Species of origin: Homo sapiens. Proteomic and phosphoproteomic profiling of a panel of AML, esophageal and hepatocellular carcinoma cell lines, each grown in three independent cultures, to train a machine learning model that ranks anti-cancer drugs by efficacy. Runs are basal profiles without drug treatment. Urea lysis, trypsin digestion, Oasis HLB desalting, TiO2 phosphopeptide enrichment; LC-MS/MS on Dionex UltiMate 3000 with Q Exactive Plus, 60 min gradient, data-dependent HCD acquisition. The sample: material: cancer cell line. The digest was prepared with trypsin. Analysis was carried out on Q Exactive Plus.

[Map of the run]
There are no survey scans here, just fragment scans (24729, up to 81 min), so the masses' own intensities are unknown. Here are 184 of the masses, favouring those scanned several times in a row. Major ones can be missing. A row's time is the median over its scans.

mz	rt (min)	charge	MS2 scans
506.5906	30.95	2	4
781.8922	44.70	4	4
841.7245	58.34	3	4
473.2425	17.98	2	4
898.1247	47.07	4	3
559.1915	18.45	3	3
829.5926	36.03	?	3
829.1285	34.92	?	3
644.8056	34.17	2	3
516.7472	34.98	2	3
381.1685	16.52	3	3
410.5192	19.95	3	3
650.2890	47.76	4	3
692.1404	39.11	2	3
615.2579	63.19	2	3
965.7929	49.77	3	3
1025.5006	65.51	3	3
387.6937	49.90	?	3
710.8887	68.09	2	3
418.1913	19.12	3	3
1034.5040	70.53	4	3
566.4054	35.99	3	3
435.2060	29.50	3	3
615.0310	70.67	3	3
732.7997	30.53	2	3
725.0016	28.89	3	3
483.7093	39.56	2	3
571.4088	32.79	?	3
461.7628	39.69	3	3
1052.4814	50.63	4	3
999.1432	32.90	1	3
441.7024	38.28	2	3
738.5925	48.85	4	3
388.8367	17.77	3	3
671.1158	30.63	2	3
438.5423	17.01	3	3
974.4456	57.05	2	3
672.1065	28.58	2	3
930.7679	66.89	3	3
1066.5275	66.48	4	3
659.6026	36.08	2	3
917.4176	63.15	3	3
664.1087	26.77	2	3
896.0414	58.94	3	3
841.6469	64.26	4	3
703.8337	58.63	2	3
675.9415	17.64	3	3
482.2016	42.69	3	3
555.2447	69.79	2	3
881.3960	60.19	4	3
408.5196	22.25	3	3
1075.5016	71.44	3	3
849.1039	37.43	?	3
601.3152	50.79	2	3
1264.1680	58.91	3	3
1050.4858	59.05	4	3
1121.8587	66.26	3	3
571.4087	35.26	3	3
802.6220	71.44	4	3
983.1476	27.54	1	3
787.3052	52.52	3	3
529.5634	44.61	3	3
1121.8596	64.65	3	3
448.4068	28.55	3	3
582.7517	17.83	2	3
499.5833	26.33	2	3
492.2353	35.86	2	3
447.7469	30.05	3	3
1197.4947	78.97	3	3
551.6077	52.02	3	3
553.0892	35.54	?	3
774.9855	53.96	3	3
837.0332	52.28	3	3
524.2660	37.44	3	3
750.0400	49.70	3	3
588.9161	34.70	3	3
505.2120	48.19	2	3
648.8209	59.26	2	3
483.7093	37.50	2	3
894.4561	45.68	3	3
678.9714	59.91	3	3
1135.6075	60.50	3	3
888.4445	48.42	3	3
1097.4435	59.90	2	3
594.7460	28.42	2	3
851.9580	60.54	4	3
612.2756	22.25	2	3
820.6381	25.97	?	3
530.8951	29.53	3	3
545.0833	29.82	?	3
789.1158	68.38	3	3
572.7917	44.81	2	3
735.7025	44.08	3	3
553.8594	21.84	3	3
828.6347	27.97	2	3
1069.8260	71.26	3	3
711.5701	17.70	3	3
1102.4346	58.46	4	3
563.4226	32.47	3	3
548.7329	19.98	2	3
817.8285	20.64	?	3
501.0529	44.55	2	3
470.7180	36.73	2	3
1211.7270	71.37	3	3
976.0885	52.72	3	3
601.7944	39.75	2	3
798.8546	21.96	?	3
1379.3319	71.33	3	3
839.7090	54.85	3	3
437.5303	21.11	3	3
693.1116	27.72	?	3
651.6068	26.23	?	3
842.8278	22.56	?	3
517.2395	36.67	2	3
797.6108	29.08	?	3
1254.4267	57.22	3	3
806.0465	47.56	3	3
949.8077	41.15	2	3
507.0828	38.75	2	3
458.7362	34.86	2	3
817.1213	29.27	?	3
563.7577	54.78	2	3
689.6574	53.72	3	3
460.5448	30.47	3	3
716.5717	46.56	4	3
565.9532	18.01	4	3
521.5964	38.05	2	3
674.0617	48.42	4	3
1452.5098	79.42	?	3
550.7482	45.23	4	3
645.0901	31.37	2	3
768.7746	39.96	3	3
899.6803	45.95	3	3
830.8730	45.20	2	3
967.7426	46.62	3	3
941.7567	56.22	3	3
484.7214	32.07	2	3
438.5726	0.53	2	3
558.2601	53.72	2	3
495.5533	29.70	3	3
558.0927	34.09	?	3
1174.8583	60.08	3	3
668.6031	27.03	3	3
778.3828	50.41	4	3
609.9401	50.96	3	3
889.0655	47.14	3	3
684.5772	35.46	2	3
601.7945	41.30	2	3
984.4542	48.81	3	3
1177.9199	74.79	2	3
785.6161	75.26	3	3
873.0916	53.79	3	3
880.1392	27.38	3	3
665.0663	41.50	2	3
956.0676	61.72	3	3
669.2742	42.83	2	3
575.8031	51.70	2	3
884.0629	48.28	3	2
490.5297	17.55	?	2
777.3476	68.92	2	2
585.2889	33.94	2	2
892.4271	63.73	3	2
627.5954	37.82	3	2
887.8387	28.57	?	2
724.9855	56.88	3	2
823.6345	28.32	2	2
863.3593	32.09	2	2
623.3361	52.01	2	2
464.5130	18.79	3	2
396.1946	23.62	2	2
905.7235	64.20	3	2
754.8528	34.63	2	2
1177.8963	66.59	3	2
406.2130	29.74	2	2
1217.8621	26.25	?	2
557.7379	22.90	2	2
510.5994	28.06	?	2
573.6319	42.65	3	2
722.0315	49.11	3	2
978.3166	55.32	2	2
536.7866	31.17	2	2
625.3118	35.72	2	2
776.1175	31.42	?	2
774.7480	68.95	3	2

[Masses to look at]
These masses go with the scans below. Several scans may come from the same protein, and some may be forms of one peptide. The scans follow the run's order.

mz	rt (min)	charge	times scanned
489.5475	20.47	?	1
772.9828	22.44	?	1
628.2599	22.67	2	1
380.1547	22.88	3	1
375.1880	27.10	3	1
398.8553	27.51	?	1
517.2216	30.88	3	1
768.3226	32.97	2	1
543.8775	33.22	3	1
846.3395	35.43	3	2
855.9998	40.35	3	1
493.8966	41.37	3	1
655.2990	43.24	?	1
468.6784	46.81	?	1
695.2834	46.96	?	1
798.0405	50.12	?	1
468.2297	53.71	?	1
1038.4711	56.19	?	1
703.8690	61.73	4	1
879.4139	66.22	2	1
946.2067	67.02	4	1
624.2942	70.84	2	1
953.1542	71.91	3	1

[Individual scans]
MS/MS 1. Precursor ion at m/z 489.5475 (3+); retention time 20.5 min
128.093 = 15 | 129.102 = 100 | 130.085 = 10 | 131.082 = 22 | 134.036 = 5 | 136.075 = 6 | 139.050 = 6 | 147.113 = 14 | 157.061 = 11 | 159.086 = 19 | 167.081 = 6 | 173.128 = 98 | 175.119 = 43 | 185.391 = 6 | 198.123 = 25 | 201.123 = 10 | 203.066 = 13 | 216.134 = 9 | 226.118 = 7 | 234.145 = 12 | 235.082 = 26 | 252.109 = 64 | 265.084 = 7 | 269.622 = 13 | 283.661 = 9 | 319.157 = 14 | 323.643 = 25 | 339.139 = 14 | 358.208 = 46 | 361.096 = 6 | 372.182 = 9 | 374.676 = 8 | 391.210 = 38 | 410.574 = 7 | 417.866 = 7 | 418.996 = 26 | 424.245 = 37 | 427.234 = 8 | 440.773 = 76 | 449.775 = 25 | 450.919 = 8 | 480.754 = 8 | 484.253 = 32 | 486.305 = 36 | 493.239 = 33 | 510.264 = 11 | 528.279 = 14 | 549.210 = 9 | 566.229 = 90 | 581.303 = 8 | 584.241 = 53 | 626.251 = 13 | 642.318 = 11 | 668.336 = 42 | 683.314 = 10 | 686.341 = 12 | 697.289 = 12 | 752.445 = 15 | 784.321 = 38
Proposed peptide: NHSSGTVSATS[+79.9663]PNK, fairly confident, 90%; NHSSGTVSAT[+79.9663]SPNK, doubtful, 5%
Same sequence; the site is what is uncertain.
From: HMG box-containing protein 1 (HBP1, O60381)
Annotated peaks under the best match: 147.113 y1, 131.082 y2++, 358.208 y3, 626.251 y5, 697.289 y6, 784.321 y7, 252.109 b2, 339.139 b3, 584.241 b6, 683.314 b7, 129.102 y1-H2O, 130.085 y1-NH3, 427.234 y4-H3PO4, 528.279 y5-H3PO4, 686.341 y7-H3PO4, 235.082 b2-NH3, 566.229 b6-H2O

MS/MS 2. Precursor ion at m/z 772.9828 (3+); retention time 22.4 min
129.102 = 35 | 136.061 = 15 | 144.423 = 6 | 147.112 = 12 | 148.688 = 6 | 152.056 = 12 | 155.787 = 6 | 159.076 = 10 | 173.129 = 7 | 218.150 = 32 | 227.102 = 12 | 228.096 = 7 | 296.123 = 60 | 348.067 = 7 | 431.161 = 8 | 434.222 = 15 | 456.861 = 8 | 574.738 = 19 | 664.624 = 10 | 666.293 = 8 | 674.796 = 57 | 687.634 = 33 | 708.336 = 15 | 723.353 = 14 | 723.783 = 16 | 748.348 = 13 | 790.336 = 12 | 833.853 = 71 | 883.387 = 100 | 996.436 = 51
Proposed peptide: SAS[+79.9663]PEVSEGHENQHGQESEAK, fairly confident, 85%; other, doubtful, 15%
From: Ribonuclease H1 (RNASEH1, O60930)
Annotated peaks: 147.112 y1, 218.150 y2, 434.222 y4, 748.348 y7, 790.336 y14++, 833.853 y15++, 883.387 y16++, 996.436 y18++, 664.624 y18+++, 159.076 b2, 129.102 y1-H2O, 228.096 b3-H3PO4, 227.102 int(PE)

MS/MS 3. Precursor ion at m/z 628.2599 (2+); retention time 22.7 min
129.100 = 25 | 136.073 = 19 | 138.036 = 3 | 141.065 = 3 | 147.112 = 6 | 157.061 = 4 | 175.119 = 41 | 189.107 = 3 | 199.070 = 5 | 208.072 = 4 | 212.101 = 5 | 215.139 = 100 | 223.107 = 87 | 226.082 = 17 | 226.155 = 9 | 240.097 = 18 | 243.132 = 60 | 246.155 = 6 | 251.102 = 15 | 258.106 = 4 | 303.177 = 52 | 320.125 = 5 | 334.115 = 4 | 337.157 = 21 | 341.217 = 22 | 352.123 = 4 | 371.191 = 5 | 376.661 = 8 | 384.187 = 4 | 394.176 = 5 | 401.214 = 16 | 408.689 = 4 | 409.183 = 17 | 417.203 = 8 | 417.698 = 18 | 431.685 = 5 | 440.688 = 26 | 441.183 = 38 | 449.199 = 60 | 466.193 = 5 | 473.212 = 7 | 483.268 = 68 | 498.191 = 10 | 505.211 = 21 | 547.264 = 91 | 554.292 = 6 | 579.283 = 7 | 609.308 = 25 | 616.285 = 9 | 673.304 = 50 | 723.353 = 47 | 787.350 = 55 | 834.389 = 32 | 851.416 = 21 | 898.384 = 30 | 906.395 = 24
Proposed peptide: LEQNGS[+79.9663]PM[+15.9949]GAR, confident, 99%
From: DNA-binding protein SATB2 (SATB2, Q9UPW6)
Annotated peaks: 175.119 y1, 246.155 y2, 303.177 y3, 547.264 y5, 243.132 b2, 371.191 b3, 483.268 y5-CH4SO, 616.285 y6-H3PO4, 673.304 y7-H3PO4, 337.157 y7-H3PO4++, 787.350 y8-H3PO4, 394.176 y8-H3PO4++, 498.191 y9-H2O++, 215.139 a2, 240.097 int(EQ-H2O), 258.106 int(EQ)

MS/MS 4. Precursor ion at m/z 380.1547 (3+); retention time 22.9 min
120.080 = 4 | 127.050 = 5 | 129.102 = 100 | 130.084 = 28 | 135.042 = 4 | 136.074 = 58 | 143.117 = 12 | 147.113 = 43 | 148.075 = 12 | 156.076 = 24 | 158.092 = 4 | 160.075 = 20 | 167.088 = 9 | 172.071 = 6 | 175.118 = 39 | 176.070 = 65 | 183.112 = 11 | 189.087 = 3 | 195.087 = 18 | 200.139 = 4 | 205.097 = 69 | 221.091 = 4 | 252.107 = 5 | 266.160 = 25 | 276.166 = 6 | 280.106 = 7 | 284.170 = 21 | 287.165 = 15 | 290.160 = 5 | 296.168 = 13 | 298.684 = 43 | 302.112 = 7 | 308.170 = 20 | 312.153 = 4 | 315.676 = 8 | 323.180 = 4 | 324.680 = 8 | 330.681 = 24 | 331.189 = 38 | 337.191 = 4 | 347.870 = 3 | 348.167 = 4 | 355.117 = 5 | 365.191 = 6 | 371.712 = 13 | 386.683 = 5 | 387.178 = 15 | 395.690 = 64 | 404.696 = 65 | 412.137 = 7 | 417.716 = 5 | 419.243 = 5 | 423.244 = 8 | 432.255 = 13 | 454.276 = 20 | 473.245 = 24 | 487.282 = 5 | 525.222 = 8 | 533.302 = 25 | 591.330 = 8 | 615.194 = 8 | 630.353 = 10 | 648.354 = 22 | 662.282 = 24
Proposed peptide: S[+79.9663]YC[+57.0215]GHGIHK, fairly confident, 90%; SY[+79.9663]C[+57.0215]GHGIHK, doubtful, 5%
Same sequence; the site is what is uncertain.
From: Methionine aminopeptidase 1 (METAP1, P53582)
Annotated peaks under the best match: 147.113 y1, 284.170 y2, 454.276 y4, 591.330 y5, 296.168 y5++, 648.354 y6, 324.680 y6++, 404.696 y7++, 129.102 y1-H2O, 130.084 y1-NH3, 266.160 y2-H2O, 252.107 int(GHG), 308.170 int(HGI), 355.117 int(C[+57.0215]GH), 365.191 int(GHGI), 412.137 int(C[+57.0215]GHG), 136.074 Y immonium

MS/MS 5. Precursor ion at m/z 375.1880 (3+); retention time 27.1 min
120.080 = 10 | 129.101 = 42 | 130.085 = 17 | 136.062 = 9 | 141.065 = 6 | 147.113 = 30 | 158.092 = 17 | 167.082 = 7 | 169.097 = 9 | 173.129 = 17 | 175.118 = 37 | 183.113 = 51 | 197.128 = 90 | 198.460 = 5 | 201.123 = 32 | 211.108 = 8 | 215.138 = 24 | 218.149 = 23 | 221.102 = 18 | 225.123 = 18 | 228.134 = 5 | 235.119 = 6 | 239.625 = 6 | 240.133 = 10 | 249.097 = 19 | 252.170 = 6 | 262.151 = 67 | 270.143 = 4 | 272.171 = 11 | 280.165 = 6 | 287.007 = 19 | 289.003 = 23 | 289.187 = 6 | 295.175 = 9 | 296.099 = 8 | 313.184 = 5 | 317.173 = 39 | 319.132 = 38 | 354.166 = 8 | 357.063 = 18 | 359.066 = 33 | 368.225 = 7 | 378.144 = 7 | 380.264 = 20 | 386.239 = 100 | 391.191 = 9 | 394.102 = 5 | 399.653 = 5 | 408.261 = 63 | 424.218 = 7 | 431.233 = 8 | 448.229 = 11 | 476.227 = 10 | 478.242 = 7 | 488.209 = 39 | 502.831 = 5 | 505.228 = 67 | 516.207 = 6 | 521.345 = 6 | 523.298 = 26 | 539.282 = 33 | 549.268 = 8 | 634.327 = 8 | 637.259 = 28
Proposed peptide: KS[+79.9663]PIINESR, confident, 99%
From: Serine/threonine-protein kinase PRP4 homolog (PRP4K, Q13523)
Annotated peaks: 175.118 y1, 262.151 y2, 391.191 y3, 505.228 y4, 296.099 b2, 158.092 y1-NH3, 488.209 y4-NH3, 295.175 b3-H3PO4, 408.261 b4-H3PO4, 521.345 b5-H3PO4

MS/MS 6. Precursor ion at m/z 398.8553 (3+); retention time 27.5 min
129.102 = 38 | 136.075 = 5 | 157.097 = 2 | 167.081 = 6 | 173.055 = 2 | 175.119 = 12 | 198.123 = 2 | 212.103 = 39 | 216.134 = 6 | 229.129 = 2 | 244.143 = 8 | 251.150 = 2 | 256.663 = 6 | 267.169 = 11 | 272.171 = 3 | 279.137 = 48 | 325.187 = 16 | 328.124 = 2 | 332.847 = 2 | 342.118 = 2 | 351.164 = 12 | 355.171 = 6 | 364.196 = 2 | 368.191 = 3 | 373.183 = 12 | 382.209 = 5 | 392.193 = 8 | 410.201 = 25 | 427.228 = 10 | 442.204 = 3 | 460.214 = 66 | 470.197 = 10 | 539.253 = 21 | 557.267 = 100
Proposed peptide: SKPNLPSES[+79.9663]R, fairly confident, 85%; SKPNLPS[+79.9663]ESR, doubtful, 15%
Same sequence; the site is what is uncertain.
From: Serine/arginine-rich splicing factor 4 (SRSF4, Q08170)
Annotated peaks under the best match: 175.119 y1, 342.118 y2, 328.124 y5++, 216.134 b2, 157.097 b3++, 427.228 b4, 244.143 y2-H3PO4, 373.183 y3-H3PO4, 460.214 y4-H3PO4, 557.267 y5-H3PO4, 279.137 y5-H3PO4++, 198.123 b2-H2O, 410.201 b4-NH3, 212.103 int(PN), 325.187 int(PNL)

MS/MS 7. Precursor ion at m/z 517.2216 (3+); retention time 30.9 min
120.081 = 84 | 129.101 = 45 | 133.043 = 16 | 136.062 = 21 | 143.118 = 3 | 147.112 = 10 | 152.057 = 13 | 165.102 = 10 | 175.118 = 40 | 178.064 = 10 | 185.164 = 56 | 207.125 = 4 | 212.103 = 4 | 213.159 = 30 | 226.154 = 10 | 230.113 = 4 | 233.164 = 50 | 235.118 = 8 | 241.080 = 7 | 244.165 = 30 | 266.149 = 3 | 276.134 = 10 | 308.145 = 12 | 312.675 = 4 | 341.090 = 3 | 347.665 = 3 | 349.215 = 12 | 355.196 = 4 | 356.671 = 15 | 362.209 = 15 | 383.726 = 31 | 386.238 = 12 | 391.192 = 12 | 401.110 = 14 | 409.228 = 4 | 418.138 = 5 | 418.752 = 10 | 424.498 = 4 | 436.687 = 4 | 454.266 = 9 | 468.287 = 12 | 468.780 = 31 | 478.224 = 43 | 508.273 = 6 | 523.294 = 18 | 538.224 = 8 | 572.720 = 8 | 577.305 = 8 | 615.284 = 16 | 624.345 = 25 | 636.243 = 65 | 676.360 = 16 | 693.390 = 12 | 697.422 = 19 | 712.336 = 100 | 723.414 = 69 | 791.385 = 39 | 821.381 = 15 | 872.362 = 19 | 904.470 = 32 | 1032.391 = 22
Proposed peptide: LFQEC[+57.0215]C[+57.0215]PHSTDR, confident, 99%
From: Heterogeneous nuclear ribonucleoprotein K (HNRNPK, P61978)
Annotated peaks: 175.118 y1, 391.192 y3, 478.224 y4, 615.284 y5, 308.145 y5++, 712.336 y6, 356.671 y6++, 872.362 y7, 436.687 y7++, 1032.391 y8, 347.665 y6-H2O++, 636.243 y10-H2O++, 233.164 a2, 207.125 int(PH-CO), 235.118 int(PH), 276.134 int(FQ), 418.138 int(QEC[+57.0215]), 538.224 int(PHSTD), 120.081 F immonium, 133.043 C(cam) immonium

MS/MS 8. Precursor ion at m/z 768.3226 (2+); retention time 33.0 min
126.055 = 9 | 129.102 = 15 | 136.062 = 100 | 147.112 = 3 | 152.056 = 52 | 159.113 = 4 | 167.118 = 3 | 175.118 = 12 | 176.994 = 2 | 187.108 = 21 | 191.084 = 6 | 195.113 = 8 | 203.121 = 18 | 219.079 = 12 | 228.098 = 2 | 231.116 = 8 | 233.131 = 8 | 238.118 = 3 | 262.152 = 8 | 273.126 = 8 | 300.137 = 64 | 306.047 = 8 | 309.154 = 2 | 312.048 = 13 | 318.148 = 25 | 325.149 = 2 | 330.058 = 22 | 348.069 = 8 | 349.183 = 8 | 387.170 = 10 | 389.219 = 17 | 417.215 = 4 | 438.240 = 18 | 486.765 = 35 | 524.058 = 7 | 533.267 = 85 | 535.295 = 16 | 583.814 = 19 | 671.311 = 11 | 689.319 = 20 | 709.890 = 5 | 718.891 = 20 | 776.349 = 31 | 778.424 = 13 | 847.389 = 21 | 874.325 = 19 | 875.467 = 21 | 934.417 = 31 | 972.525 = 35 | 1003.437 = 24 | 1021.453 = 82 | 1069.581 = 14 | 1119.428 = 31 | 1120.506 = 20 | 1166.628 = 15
Proposed peptide: VSMVSSASSS[+79.9663]PSSSR, fairly confident, 85%; VSMVSSASS[+79.9663]SPSSSR, doubtful, 10%
Same sequence; the site is what is uncertain.
From: DNA-binding protein SATB2 (SATB2, Q9UPW6)
Annotated peaks under the best match: 175.118 y1, 262.152 y2, 349.183 y3, 533.267 y5, 874.325 y8, 1119.428 y11, 187.108 b2, 318.148 b3, 417.215 b4, 689.319 y7-H3PO4, 776.349 y8-H3PO4, 847.389 y9-H3PO4, 934.417 y10-H3PO4, 1021.453 y11-H3PO4, 300.137 b3-H2O, 159.113 a2, 389.219 a4, 191.084 int(SM-CO), 203.121 int(MV-CO), 219.079 int(SM), 231.116 int(MV)

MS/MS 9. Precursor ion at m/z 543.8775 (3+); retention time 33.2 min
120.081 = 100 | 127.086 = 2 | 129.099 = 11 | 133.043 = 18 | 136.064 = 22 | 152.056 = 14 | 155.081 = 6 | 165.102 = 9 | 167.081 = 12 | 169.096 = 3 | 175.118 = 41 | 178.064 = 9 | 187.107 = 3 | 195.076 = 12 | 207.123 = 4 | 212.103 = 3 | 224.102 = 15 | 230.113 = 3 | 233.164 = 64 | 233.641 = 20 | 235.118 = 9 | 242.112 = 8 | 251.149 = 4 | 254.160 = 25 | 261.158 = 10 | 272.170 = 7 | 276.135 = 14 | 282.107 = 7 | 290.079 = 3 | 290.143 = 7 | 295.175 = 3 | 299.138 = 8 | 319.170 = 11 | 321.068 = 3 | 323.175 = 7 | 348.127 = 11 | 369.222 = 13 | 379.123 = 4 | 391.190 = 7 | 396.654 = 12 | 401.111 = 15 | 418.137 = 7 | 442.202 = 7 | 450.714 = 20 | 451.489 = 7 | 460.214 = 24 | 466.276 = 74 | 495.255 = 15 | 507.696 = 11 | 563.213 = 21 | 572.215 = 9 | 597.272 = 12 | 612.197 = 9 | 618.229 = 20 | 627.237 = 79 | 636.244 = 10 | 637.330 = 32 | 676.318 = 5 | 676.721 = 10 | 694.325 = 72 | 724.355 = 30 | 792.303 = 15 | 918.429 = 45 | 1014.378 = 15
Compared with scan 7, the neutral mass is about 79.97 Da heavier. The peaks in common include scan 7's y1 and y3. Shifted by that mass, divided by the ion's charge: that scan's y5++ to 348.127, y6 to 792.303, y6++ to 396.654.
Proposed peptide: LFQEC[+57.0215]C[+57.0215]PHS[+79.9663]TDR, confident, 98%
From: Heterogeneous nuclear ribonucleoprotein K (HNRNPK, P61978)
Annotated peaks: 175.118 y1, 290.143 y2, 391.190 y3, 348.127 y5++, 792.303 y6, 396.654 y6++, 261.158 b2, 460.214 y4-H3PO4, 597.272 y5-H3PO4, 299.138 y5-H3PO4++, 694.325 y6-H3PO4, 1014.378 y8-H3PO4, 507.696 y8-H3PO4++, 572.215 y9-H3PO4++, 612.197 y9-H2O++, 636.244 y10-H3PO4++, 676.721 y10-NH3++, 233.164 a2, 207.123 int(PH-CO), 235.118 int(PH), 276.135 int(FQ), 290.079 int(EC[+57.0215]), 321.068 int(C[+57.0215]C[+57.0215]), 418.137 int(QEC[+57.0215]), 120.081 F immonium, 133.043 C(cam) immonium

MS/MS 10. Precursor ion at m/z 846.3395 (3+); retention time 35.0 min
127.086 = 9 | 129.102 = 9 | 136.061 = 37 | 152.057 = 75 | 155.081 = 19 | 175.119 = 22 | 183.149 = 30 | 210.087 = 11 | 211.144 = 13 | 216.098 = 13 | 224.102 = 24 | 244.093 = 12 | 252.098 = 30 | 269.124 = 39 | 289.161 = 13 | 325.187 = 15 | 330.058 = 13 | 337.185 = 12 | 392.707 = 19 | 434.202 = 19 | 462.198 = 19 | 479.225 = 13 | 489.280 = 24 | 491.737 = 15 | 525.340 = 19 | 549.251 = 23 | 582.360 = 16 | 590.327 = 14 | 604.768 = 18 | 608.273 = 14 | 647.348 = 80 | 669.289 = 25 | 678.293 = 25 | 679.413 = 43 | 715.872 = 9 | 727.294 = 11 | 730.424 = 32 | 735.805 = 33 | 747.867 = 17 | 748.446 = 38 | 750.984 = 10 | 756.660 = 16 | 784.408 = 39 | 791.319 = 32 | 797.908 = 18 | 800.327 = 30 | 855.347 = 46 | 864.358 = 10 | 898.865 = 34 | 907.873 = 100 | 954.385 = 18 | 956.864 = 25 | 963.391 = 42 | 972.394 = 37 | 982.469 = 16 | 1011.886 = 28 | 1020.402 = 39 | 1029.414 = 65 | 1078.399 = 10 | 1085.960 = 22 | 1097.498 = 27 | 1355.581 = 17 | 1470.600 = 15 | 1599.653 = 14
Proposed peptide: NGPLNESQEDEEDS[+79.9663]EHGTSLNR, confident, 99%
From: Serine/threonine-protein kinase TAO3 (TAOK3, Q9H2K8)
Annotated peaks: 175.119 y1, 289.161 y2, 489.280 y4, 590.327 y5, 647.348 y6, 784.408 y7, 392.707 y7++, 727.294 y12++, 956.864 y16++, 1078.399 y18++, 269.124 b3, 982.469 y9-H3PO4, 491.737 y9-H3PO4++, 1097.498 y10-H3PO4, 549.251 y10-H3PO4++, 1355.581 y12-H3PO4, 678.293 y12-H3PO4++, 1470.600 y13-H3PO4, 735.805 y13-H3PO4++, 1599.653 y14-H3PO4, 800.327 y14-H3PO4++, 864.358 y15-H3PO4++, 907.873 y16-H3PO4++, 972.394 y17-H3PO4++, 1029.414 y18-H3PO4++, 1085.960 y19-H3PO4++, 252.098 b3-NH3, 479.225 b5-NH3, 608.273 b6-NH3, 127.086 int(GP-CO), 155.081 int(GP), 183.149 int(PL-CO), 211.144 int(PL), 216.098 int(SQ), 244.093 int(NE), 325.187 int(PLN)

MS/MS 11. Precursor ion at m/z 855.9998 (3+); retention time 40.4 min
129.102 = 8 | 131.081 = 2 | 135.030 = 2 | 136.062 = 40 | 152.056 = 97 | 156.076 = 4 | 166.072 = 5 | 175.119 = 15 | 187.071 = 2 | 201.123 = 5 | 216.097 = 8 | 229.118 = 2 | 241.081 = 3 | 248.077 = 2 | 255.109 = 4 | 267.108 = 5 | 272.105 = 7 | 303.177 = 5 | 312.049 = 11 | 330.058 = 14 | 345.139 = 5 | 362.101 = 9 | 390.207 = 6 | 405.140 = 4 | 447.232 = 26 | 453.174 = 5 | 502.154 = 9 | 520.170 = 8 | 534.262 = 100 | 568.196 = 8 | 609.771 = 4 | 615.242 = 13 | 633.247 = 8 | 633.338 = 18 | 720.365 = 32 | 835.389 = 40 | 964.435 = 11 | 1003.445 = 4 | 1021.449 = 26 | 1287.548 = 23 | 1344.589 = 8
Proposed peptide: GTMDDISQEEGSS[+79.9663]QGEDSVSGSQR, leaning, 80%; GTMDDISQEEGS[+79.9663]SQGEDSVSGSQR, doubtful, 15%
Same sequence; the site is what is uncertain.
From: Structural maintenance of chromosomes protein 1A (SMC1A, Q14683)
Annotated peaks under the best match: 175.119 y1, 303.177 y2, 390.207 y3, 447.232 y4, 534.262 y5, 633.338 y6, 720.365 y7, 835.389 y8, 964.435 y9, 1021.449 y10, 405.140 b4, 520.170 b5, 633.247 b6, 1003.445 y10-H2O, 609.771 y12-H3PO4++, 272.105 b3-H2O, 502.154 b5-H2O, 615.242 b6-H2O, 131.081 a2, 187.071 int(EG), 201.123 int(IS), 216.097 int(SQ), 229.118 int(DI), 345.139 int(SQE), 362.101 int(MDD)

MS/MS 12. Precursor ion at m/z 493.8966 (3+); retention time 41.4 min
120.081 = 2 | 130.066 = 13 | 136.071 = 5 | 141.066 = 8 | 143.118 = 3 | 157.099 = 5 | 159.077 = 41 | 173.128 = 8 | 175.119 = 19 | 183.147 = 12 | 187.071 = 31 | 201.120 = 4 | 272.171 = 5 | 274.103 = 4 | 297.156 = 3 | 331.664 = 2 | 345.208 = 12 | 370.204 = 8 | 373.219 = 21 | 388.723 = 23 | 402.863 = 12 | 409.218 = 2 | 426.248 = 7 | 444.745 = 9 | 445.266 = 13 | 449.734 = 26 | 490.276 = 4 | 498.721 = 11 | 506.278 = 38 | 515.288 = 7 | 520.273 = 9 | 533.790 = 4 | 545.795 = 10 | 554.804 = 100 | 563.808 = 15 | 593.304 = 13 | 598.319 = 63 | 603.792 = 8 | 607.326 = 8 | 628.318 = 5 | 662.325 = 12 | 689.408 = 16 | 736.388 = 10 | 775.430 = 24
Proposed peptide: DASPINRWS[+79.9663]PTR, confident, 98%
From: Serine/threonine-protein kinase PRP4 homolog (PRP4K, Q13523)
Annotated peaks: 175.119 y1, 373.219 y3, 498.721 y7++, 603.792 y9++, 402.863 y9+++, 187.071 b2, 274.103 b3, 628.318 y5-H3PO4, 449.734 y7-H3PO4++, 506.278 y8-H3PO4++, 554.804 y9-H3PO4++, 598.319 y10-H3PO4++, 159.077 a2

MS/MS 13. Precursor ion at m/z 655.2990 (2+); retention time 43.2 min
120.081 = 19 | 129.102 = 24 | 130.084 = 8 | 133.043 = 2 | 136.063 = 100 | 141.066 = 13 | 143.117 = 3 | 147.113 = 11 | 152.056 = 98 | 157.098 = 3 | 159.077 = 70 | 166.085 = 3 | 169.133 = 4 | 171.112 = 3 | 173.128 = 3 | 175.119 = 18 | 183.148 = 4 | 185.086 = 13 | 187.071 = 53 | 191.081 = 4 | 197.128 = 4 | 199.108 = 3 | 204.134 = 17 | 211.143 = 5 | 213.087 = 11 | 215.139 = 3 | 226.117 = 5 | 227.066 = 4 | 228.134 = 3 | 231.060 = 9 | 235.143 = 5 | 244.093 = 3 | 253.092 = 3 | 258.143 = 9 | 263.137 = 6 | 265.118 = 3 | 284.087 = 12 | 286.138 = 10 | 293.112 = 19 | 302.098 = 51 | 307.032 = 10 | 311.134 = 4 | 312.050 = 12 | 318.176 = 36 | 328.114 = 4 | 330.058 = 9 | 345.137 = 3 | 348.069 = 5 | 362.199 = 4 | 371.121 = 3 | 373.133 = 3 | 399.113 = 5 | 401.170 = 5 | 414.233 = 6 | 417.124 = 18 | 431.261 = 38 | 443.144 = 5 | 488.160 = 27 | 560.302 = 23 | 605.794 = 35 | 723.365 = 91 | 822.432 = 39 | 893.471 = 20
Proposed peptide: DADDAVYELNGK, confident, 99%
From: Serine/arginine-rich splicing factor 4 (SRSF4, Q08170) (or a close relative)
Annotated peaks: 147.113 y1, 204.134 y2, 318.176 y3, 431.261 y4, 560.302 y5, 723.365 y6, 822.432 y7, 893.471 y8, 187.071 b2, 302.098 b3, 417.124 b4, 488.160 b5, 129.102 y1-H2O, 130.084 y1-NH3, 414.233 y4-NH3, 284.087 b3-H2O, 399.113 b4-H2O, 159.077 a2, 143.117 int(AV-CO), 171.112 int(AV), 228.134 int(LN), 231.060 int(DD), 235.143 int(VY-CO), 263.137 int(VY), 265.118 int(YE-CO), 286.138 int(DAV), 293.112 int(YE), 373.133 int(ADDA)

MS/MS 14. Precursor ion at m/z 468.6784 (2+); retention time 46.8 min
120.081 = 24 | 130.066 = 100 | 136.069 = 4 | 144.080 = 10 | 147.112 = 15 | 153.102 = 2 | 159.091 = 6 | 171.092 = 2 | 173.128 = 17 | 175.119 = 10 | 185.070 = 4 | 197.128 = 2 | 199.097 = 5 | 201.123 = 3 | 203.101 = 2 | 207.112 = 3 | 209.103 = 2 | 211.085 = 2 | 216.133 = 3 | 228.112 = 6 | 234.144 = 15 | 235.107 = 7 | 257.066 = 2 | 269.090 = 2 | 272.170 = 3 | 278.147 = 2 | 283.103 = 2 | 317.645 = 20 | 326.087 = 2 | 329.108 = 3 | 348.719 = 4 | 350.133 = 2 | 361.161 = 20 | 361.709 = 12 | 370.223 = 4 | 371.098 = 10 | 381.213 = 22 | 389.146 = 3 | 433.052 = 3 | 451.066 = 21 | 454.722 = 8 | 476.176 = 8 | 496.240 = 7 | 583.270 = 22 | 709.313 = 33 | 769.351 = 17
Proposed peptide: S[+79.9663]WSDFSK, confident, 99%
From: Xylulose kinase (XYLB, O75191)
Annotated peaks: 147.112 y1, 234.144 y2, 381.213 y3, 496.240 y4, 583.270 y5, 769.351 y6, 216.133 y2-H2O, 326.087 a2, 350.133 int(SDF), 389.146 int(WSD), 120.081 F immonium, 159.091 W immonium

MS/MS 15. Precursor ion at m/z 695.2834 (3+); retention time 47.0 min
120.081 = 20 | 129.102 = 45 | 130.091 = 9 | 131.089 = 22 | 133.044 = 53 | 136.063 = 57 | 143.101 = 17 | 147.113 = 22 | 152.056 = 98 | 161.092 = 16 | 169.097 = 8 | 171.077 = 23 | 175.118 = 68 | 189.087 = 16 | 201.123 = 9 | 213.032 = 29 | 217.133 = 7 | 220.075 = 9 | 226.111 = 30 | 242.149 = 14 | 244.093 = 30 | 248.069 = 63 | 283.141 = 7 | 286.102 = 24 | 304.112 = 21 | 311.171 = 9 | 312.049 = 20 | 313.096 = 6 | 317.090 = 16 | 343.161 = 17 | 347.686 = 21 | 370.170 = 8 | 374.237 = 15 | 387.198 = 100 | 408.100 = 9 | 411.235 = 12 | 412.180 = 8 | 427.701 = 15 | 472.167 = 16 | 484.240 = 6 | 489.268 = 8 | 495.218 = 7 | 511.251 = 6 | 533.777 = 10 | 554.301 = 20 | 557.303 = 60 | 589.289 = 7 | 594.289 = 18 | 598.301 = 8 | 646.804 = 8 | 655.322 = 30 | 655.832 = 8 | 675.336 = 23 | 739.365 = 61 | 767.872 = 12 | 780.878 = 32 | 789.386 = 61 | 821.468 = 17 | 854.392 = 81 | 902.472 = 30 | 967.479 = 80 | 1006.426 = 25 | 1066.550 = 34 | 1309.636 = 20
Proposed peptide: SC[+57.0215]C[+57.0215]TS[+79.9663]VNEVIC[+57.0215]HGIPDR, fairly confident, 95%; SC[+57.0215]C[+57.0215]T[+79.9663]SVNEVIC[+57.0215]HGIPDR, doubtful, 5%
Same sequence; the site is what is uncertain.
From: Methionine aminopeptidase 1 (METAP1, P53582)
Annotated peaks under the best match: 175.118 y1, 387.198 y3, 557.303 y5, 347.686 y6++, 854.392 y7, 427.701 y7++, 967.479 y8, 484.240 y8++, 1066.550 y9, 533.777 y9++, 598.301 y10++, 1309.636 y11, 655.322 y11++, 248.069 b2, 408.100 b3, 370.170 y3-NH3, 589.289 y10-H2O++, 646.804 y11-NH3++, 739.365 y13-H3PO4++, 220.075 a2, 244.093 int(NE), 343.161 int(VNE), 133.044 C(cam) immonium

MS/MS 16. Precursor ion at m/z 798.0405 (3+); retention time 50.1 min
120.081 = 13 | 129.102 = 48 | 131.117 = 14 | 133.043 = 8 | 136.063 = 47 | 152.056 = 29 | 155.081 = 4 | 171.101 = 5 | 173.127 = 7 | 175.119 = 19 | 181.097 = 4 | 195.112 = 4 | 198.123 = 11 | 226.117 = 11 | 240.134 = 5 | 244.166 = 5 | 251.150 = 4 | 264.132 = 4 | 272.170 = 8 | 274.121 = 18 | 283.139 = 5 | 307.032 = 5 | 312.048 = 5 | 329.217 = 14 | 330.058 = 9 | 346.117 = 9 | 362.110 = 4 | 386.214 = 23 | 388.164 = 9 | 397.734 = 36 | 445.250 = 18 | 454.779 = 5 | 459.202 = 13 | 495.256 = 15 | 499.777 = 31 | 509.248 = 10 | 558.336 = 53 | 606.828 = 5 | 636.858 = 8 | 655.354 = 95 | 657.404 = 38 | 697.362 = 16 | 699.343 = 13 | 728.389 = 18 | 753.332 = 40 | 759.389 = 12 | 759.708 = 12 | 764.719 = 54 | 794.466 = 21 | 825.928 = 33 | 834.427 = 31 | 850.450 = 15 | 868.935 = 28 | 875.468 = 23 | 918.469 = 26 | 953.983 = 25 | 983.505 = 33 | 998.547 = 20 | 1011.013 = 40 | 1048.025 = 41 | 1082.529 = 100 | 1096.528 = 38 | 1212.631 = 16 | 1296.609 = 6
Proposed peptide: IC[+57.0215]NAVS[+79.9663]PDKDVDGFHVINVGR, confident, 99%
From: Bifunctional methylenetetrahydrofolate dehydrogenase/cyclohydrolase, mitochondrial (MTHFD2, P13995)
Annotated peaks: 175.119 y1, 445.250 y4, 558.336 y5, 657.404 y6, 794.466 y7, 397.734 y7++, 998.547 y9, 499.777 y9++, 1212.631 y11, 606.828 y11++, 728.389 y13++, 834.427 y15++, 274.121 b2, 388.164 b3, 459.202 b4, 868.935 y16-H3PO4++, 918.469 y17-H3PO4++, 953.983 y18-H3PO4++, 1011.013 y19-H3PO4++, 346.117 int(C[+57.0215]NA), 120.081 F immonium, 133.043 C(cam) immonium

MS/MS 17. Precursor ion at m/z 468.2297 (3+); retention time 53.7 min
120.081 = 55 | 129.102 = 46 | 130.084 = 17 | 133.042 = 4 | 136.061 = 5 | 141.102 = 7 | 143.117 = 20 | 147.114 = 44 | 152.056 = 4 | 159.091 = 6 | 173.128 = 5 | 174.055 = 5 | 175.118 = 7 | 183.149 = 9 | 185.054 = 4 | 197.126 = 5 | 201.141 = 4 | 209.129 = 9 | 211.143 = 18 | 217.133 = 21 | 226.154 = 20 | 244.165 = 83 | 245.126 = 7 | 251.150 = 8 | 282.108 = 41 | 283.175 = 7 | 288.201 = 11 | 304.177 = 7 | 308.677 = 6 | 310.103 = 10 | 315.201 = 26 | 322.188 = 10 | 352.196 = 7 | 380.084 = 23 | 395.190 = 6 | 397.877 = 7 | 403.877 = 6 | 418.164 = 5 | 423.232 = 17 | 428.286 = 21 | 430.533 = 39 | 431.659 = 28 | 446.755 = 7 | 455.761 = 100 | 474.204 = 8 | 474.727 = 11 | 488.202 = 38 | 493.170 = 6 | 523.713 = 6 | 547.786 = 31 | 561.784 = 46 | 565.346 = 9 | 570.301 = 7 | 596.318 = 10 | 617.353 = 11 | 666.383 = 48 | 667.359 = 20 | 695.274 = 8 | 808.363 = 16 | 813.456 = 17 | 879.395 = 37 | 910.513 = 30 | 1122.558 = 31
Proposed peptide: LPS[+79.9663]DPFTHLAPK, confident, 99%
From: Endoribonuclease Dicer (DICER1, Q9UPY3)
Annotated peaks: 147.114 y1, 244.165 y2, 315.201 y3, 428.286 y4, 565.346 y5, 283.175 y5++, 813.456 y7, 910.513 y8, 455.761 y8++, 430.533 y11+++, 211.143 b2, 493.170 b4, 488.202 b8++, 129.102 y1-H2O, 130.084 y1-NH3, 226.154 y2-H2O, 446.755 y8-H2O++, 547.786 y10-H3PO4++, 596.318 y11-H3PO4++, 395.190 b4-H3PO4, 183.149 a2, 217.133 int(PF-CO), 245.126 int(PF), 251.150 int(HL), 322.188 int(HLA), 352.196 int(THL), 380.084 int(PS[+79.9663]D), 423.232 int(THLA), 667.359 int(PFTHLA), 120.081 F immonium

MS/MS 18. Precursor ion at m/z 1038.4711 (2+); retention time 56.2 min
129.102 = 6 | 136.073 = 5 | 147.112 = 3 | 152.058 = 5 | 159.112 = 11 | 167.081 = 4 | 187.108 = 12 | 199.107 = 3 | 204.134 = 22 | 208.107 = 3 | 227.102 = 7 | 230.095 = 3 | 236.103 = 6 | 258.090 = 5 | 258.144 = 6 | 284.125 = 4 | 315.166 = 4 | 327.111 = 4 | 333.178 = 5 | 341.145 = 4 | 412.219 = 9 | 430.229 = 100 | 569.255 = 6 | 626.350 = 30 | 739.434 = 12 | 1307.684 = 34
Proposed peptide: KVC[+57.0215]VM[+15.9949]TKIFY[+79.9663]LS[+79.9663]PEGK, tentative, 45%; KVC[+57.0215]VM[+15.9949]T[+79.9663]KIFYLS[+79.9663]PEGK, tentative, 40%; other, doubtful, 15%
Same sequence; the site is what is uncertain.
From: Schlafen family member 12-like (SLFN12L, Q6IEE8)
Annotated peaks under the best match: 147.112 y1, 204.134 y2, 333.178 y3, 430.229 y4, 129.102 y1-H2O, 187.108 y2-NH3, 315.166 y3-H2O, 412.219 y4-H2O, 199.107 int(PE-CO), 227.102 int(PE), 284.125 int(PEG), 136.073 Y immonium

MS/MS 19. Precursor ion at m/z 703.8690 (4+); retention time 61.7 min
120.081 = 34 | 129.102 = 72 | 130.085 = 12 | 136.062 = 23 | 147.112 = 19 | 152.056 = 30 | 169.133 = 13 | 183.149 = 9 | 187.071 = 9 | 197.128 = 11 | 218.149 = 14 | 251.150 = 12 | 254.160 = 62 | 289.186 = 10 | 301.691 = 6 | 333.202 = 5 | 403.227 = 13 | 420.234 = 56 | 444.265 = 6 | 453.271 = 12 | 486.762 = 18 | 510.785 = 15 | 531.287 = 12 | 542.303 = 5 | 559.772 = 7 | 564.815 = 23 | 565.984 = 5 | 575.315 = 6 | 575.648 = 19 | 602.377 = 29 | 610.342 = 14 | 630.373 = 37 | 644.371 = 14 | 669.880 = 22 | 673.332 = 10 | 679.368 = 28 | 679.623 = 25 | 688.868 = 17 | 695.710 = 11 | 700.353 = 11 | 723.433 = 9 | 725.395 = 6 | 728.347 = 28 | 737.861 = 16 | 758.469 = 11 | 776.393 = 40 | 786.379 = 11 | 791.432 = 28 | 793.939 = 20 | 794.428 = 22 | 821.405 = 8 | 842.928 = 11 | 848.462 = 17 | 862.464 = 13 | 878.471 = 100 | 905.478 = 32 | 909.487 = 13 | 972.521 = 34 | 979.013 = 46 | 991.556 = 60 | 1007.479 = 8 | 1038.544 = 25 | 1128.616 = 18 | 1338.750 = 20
Proposed peptide: RPPS[+79.9663]PIKFDLNEPLHLSFLQNAAK, confident, 99%
From: Ubiquitin-like modifier-activating enzyme 6 (UBA6, A0AVT1)
Annotated peaks: 147.112 y1, 218.149 y2, 289.186 y3, 403.227 y4, 531.287 y5, 644.371 y6, 791.432 y7, 878.471 y8, 991.556 y9, 1128.616 y10, 564.815 y10++, 1338.750 y12, 669.880 y12++, 905.478 y16++, 979.013 y17++, 695.710 y18+++, 254.160 b2, 728.347 b6, 559.772 b9++, 673.332 b11++, 737.861 b12++, 786.379 b13++, 842.928 b14++, 129.102 y1-H2O, 130.085 y1-NH3, 725.395 y13-H2O++, 333.202 b3-H2O, 420.234 b4-H3PO4, 630.373 b6-H3PO4, 758.469 b7-H3PO4, 453.271 b8-H3PO4++, 510.785 b9-H3PO4++, 688.868 b12-H3PO4++, 793.939 b14-H3PO4++, 862.464 b15-H3PO4++, 700.353 a6, 679.368 p-H3PO4++++, 251.150 int(LH), 120.081 F immonium, 679.623 p-H3PO4++++ M+1

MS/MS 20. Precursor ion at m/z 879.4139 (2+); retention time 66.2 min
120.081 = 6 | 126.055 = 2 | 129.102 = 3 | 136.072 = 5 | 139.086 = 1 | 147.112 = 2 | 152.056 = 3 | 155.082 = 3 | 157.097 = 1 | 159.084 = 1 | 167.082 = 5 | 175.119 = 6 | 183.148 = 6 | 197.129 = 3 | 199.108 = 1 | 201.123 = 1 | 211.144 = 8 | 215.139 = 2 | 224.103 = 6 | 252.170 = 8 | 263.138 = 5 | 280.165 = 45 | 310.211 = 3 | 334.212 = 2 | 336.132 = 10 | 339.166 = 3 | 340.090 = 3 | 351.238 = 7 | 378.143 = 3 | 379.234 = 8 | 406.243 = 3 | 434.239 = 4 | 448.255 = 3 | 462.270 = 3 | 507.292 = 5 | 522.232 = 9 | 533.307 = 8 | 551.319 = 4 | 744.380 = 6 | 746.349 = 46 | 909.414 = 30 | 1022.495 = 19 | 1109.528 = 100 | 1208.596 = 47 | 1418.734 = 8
Proposed peptide: unidentified

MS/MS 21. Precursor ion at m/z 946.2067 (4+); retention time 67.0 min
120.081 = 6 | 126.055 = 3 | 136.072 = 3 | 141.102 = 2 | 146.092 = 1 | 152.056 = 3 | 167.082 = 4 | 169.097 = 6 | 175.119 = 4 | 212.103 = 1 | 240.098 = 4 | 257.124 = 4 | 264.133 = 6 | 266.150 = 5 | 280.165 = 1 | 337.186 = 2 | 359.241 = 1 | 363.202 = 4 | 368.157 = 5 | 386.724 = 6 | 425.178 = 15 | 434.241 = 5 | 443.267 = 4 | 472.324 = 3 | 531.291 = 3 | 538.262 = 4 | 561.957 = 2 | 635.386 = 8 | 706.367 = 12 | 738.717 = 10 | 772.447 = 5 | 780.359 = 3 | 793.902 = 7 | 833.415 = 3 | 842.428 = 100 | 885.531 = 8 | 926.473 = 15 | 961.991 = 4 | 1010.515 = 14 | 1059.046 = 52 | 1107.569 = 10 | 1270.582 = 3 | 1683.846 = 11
Proposed peptide: QQQGLQDAAFSNLS[+79.9663]PPPAPAPPC[+57.0215]TDLDLHYLALR, leaning, 65%; QQQGLQDAAFS[+79.9663]NLSPPPAPAPPC[+57.0215]TDLDLHYLALR, doubtful, 25%
Same sequence; the site is what is uncertain.
From: TANK-binding kinase 1-binding protein 1 (TBKBP1, A7MCY6)
Annotated peaks under the best match: 175.119 y1, 359.241 y3, 472.324 y4, 635.386 y5, 772.447 y6, 386.724 y6++, 885.531 y7, 443.267 y7++, 793.902 y13++, 1683.846 y14, 842.428 y14++, 561.957 y14+++, 926.473 y16++, 961.991 y17++, 1010.515 y18++, 1059.046 y19++, 706.367 y19+++, 1107.569 y20++, 738.717 y20+++, 257.124 b2, 833.415 y14-H2O++, 240.098 b2-NH3, 368.157 b3-NH3, 425.178 b4-NH3, 538.262 b5-NH3, 780.359 b7-H2O, 1270.582 b12-H2O, 141.102 int(PA-CO), 169.097 int(PA), 266.150 int(PPA), 337.186 int(PAPA), 363.202 int(PPPA), 434.241 int(PPAPA), 531.291 int(PPPAPA), 120.081 F immonium

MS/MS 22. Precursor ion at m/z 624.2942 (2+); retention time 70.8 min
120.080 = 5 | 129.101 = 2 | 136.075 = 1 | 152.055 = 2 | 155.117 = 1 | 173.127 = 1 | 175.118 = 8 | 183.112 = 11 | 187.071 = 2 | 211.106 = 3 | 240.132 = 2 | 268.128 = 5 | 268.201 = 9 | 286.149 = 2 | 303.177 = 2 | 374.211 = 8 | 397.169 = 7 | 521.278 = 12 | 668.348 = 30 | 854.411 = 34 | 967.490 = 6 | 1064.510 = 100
Proposed peptide: LS[+79.9663]LGEFFAQR, confident, 99%
From: Centrosomal protein of 192 kDa (CEP192, Q8TEP8)
Annotated peaks: 175.118 y1, 303.177 y2, 374.211 y3, 521.278 y4, 668.348 y5, 854.411 y7, 967.490 y8, 286.149 y2-NH3, 183.112 b2-H3PO4, 187.071 int(GE), 120.080 F immonium

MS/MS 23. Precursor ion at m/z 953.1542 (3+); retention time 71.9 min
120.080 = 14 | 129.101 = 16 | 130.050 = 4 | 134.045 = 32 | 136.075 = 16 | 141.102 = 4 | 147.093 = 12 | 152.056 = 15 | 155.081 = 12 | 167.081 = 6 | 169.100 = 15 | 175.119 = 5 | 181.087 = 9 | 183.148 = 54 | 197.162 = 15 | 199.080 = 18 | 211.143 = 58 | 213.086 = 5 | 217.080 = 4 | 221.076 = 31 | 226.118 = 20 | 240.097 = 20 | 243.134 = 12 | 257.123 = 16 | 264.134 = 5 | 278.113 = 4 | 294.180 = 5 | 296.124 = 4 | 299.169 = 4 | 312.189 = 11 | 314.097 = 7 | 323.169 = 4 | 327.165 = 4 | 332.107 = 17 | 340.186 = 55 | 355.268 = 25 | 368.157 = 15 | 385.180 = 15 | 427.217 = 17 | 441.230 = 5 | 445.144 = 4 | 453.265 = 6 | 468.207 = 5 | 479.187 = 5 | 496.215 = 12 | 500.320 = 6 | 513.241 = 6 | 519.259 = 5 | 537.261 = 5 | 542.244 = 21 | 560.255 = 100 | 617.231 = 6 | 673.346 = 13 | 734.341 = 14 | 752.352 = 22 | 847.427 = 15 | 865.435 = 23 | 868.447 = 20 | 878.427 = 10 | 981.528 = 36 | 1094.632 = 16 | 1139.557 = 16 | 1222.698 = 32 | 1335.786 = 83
Proposed peptide: KIIPTLEEGLQLPS[+79.9663]PTATSQLPLESD, tentative, 60%; KIIPTLEEGLQLPSPTATS[+79.9663]QLPLESD, doubtful, 10%; KIIPTLEEGLQLPSPTAT[+79.9663]SQLPLESD, doubtful, 10%; KIIPTLEEGLQLPSPT[+79.9663]ATSQLPLESD, doubtful, 10%
Same sequence; the site is what is uncertain.
From: Heterogeneous nuclear ribonucleoprotein K (HNRNPK, P61978)
Annotated peaks under the best match: 134.045 y1, 221.076 y2, 560.255 y5, 673.346 y6, 355.268 b3, 1094.632 b10, 1222.698 b11, 1335.786 b12, 332.107 y3-H2O, 542.244 y5-H2O, 294.180 int(IPT-H2O), 299.169 int(GLQ), 312.189 int(IPT), 340.186 int(PLE), 427.217 int(PLES), 441.230 int(PTLE), 453.265 int(LPLE)

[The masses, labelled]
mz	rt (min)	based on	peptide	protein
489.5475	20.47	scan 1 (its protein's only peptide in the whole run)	NHSSGTVSATS[+79.9663]PNK (site uncertain)	HBP1 (rests on one peptide)
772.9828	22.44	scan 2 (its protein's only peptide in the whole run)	SAS[+79.9663]PEVSEGHENQHGQESEAK	RNASEH1 (rests on one peptide)
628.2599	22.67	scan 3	LEQNGS[+79.9663]PM[+15.9949]GAR	SATB2
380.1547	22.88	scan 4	S[+79.9663]YC[+57.0215]GHGIHK (site uncertain)	METAP1
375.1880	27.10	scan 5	KS[+79.9663]PIINESR	PRP4K
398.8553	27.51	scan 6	SKPNLPSES[+79.9663]R (site uncertain)	SRSF4
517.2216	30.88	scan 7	LFQEC[+57.0215]C[+57.0215]PHSTDR	HNRNPK
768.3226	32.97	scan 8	VSMVSSASSS[+79.9663]PSSSR (site uncertain)	SATB2
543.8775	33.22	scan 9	LFQEC[+57.0215]C[+57.0215]PHS[+79.9663]TDR	HNRNPK
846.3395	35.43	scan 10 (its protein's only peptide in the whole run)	NGPLNESQEDEEDS[+79.9663]EHGTSLNR	TAOK3 (rests on one peptide)
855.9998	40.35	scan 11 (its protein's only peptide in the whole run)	GTMDDISQEEGSS[+79.9663]QGEDSVSGSQR (site uncertain)	SMC1A (rests on one peptide)
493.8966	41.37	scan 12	DASPINRWS[+79.9663]PTR	PRP4K
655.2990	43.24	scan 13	DADDAVYELNGK	SRSF4 (or a close relative)
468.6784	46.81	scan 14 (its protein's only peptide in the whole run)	S[+79.9663]WSDFSK	XYLB (rests on one peptide)
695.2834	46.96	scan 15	SC[+57.0215]C[+57.0215]TS[+79.9663]VNEVIC[+57.0215]HGIPDR (site uncertain)	METAP1
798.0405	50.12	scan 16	IC[+57.0215]NAVS[+79.9663]PDKDVDGFHVINVGR	MTHFD2
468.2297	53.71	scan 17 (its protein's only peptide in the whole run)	LPS[+79.9663]DPFTHLAPK	DICER1 (rests on one peptide)
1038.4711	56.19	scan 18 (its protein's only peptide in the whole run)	KVC[+57.0215]VM[+15.9949]TKIFY[+79.9663]LS[+79.9663]PEGK (site uncertain)	SLFN12L (rests on one peptide)
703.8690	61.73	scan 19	RPPS[+79.9663]PIKFDLNEPLHLSFLQNAAK	UBA6
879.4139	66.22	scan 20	unknown	-
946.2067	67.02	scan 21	QQQGLQDAAFSNLS[+79.9663]PPPAPAPPC[+57.0215]TDLDLHYLALR (site uncertain)	TBKBP1
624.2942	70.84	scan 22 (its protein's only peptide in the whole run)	LS[+79.9663]LGEFFAQR	CEP192 (rests on one peptide)
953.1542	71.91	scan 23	KIIPTLEEGLQLPS[+79.9663]PTATSQLPLESD (site uncertain)	HNRNPK

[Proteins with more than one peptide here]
- Scans 3 and 8: 2 peptides of DNA-binding protein SATB2 (SATB2, Q9UPW6). These scans cover residues 34-44 and 445-459 of its 733 residues.
- Scans 4 and 15: 2 peptides of Methionine aminopeptidase 1 (METAP1, P53582). These scans cover residues 192-208 and 290-298 of its 386 residues.
- Scans 5 and 12: 2 peptides of Serine/threonine-protein kinase PRP4 homolog (PRP4K, Q13523). These scans cover residues 276-284 and 429-440 of its 1007 residues.
- Scans 6 and 13: 2 peptides of Serine/arginine-rich splicing factor 4 (SRSF4, Q08170). These scans cover residues 47-58 and 450-459 of its 494 residues. 1 of the peptides could also come from a close relative.
- Scans 7, 9 and 23: 2 peptides of Heterogeneous nuclear ribonucleoprotein K (HNRNPK, P61978). These scans cover residues 103-128 and 180-191 of its 463 residues.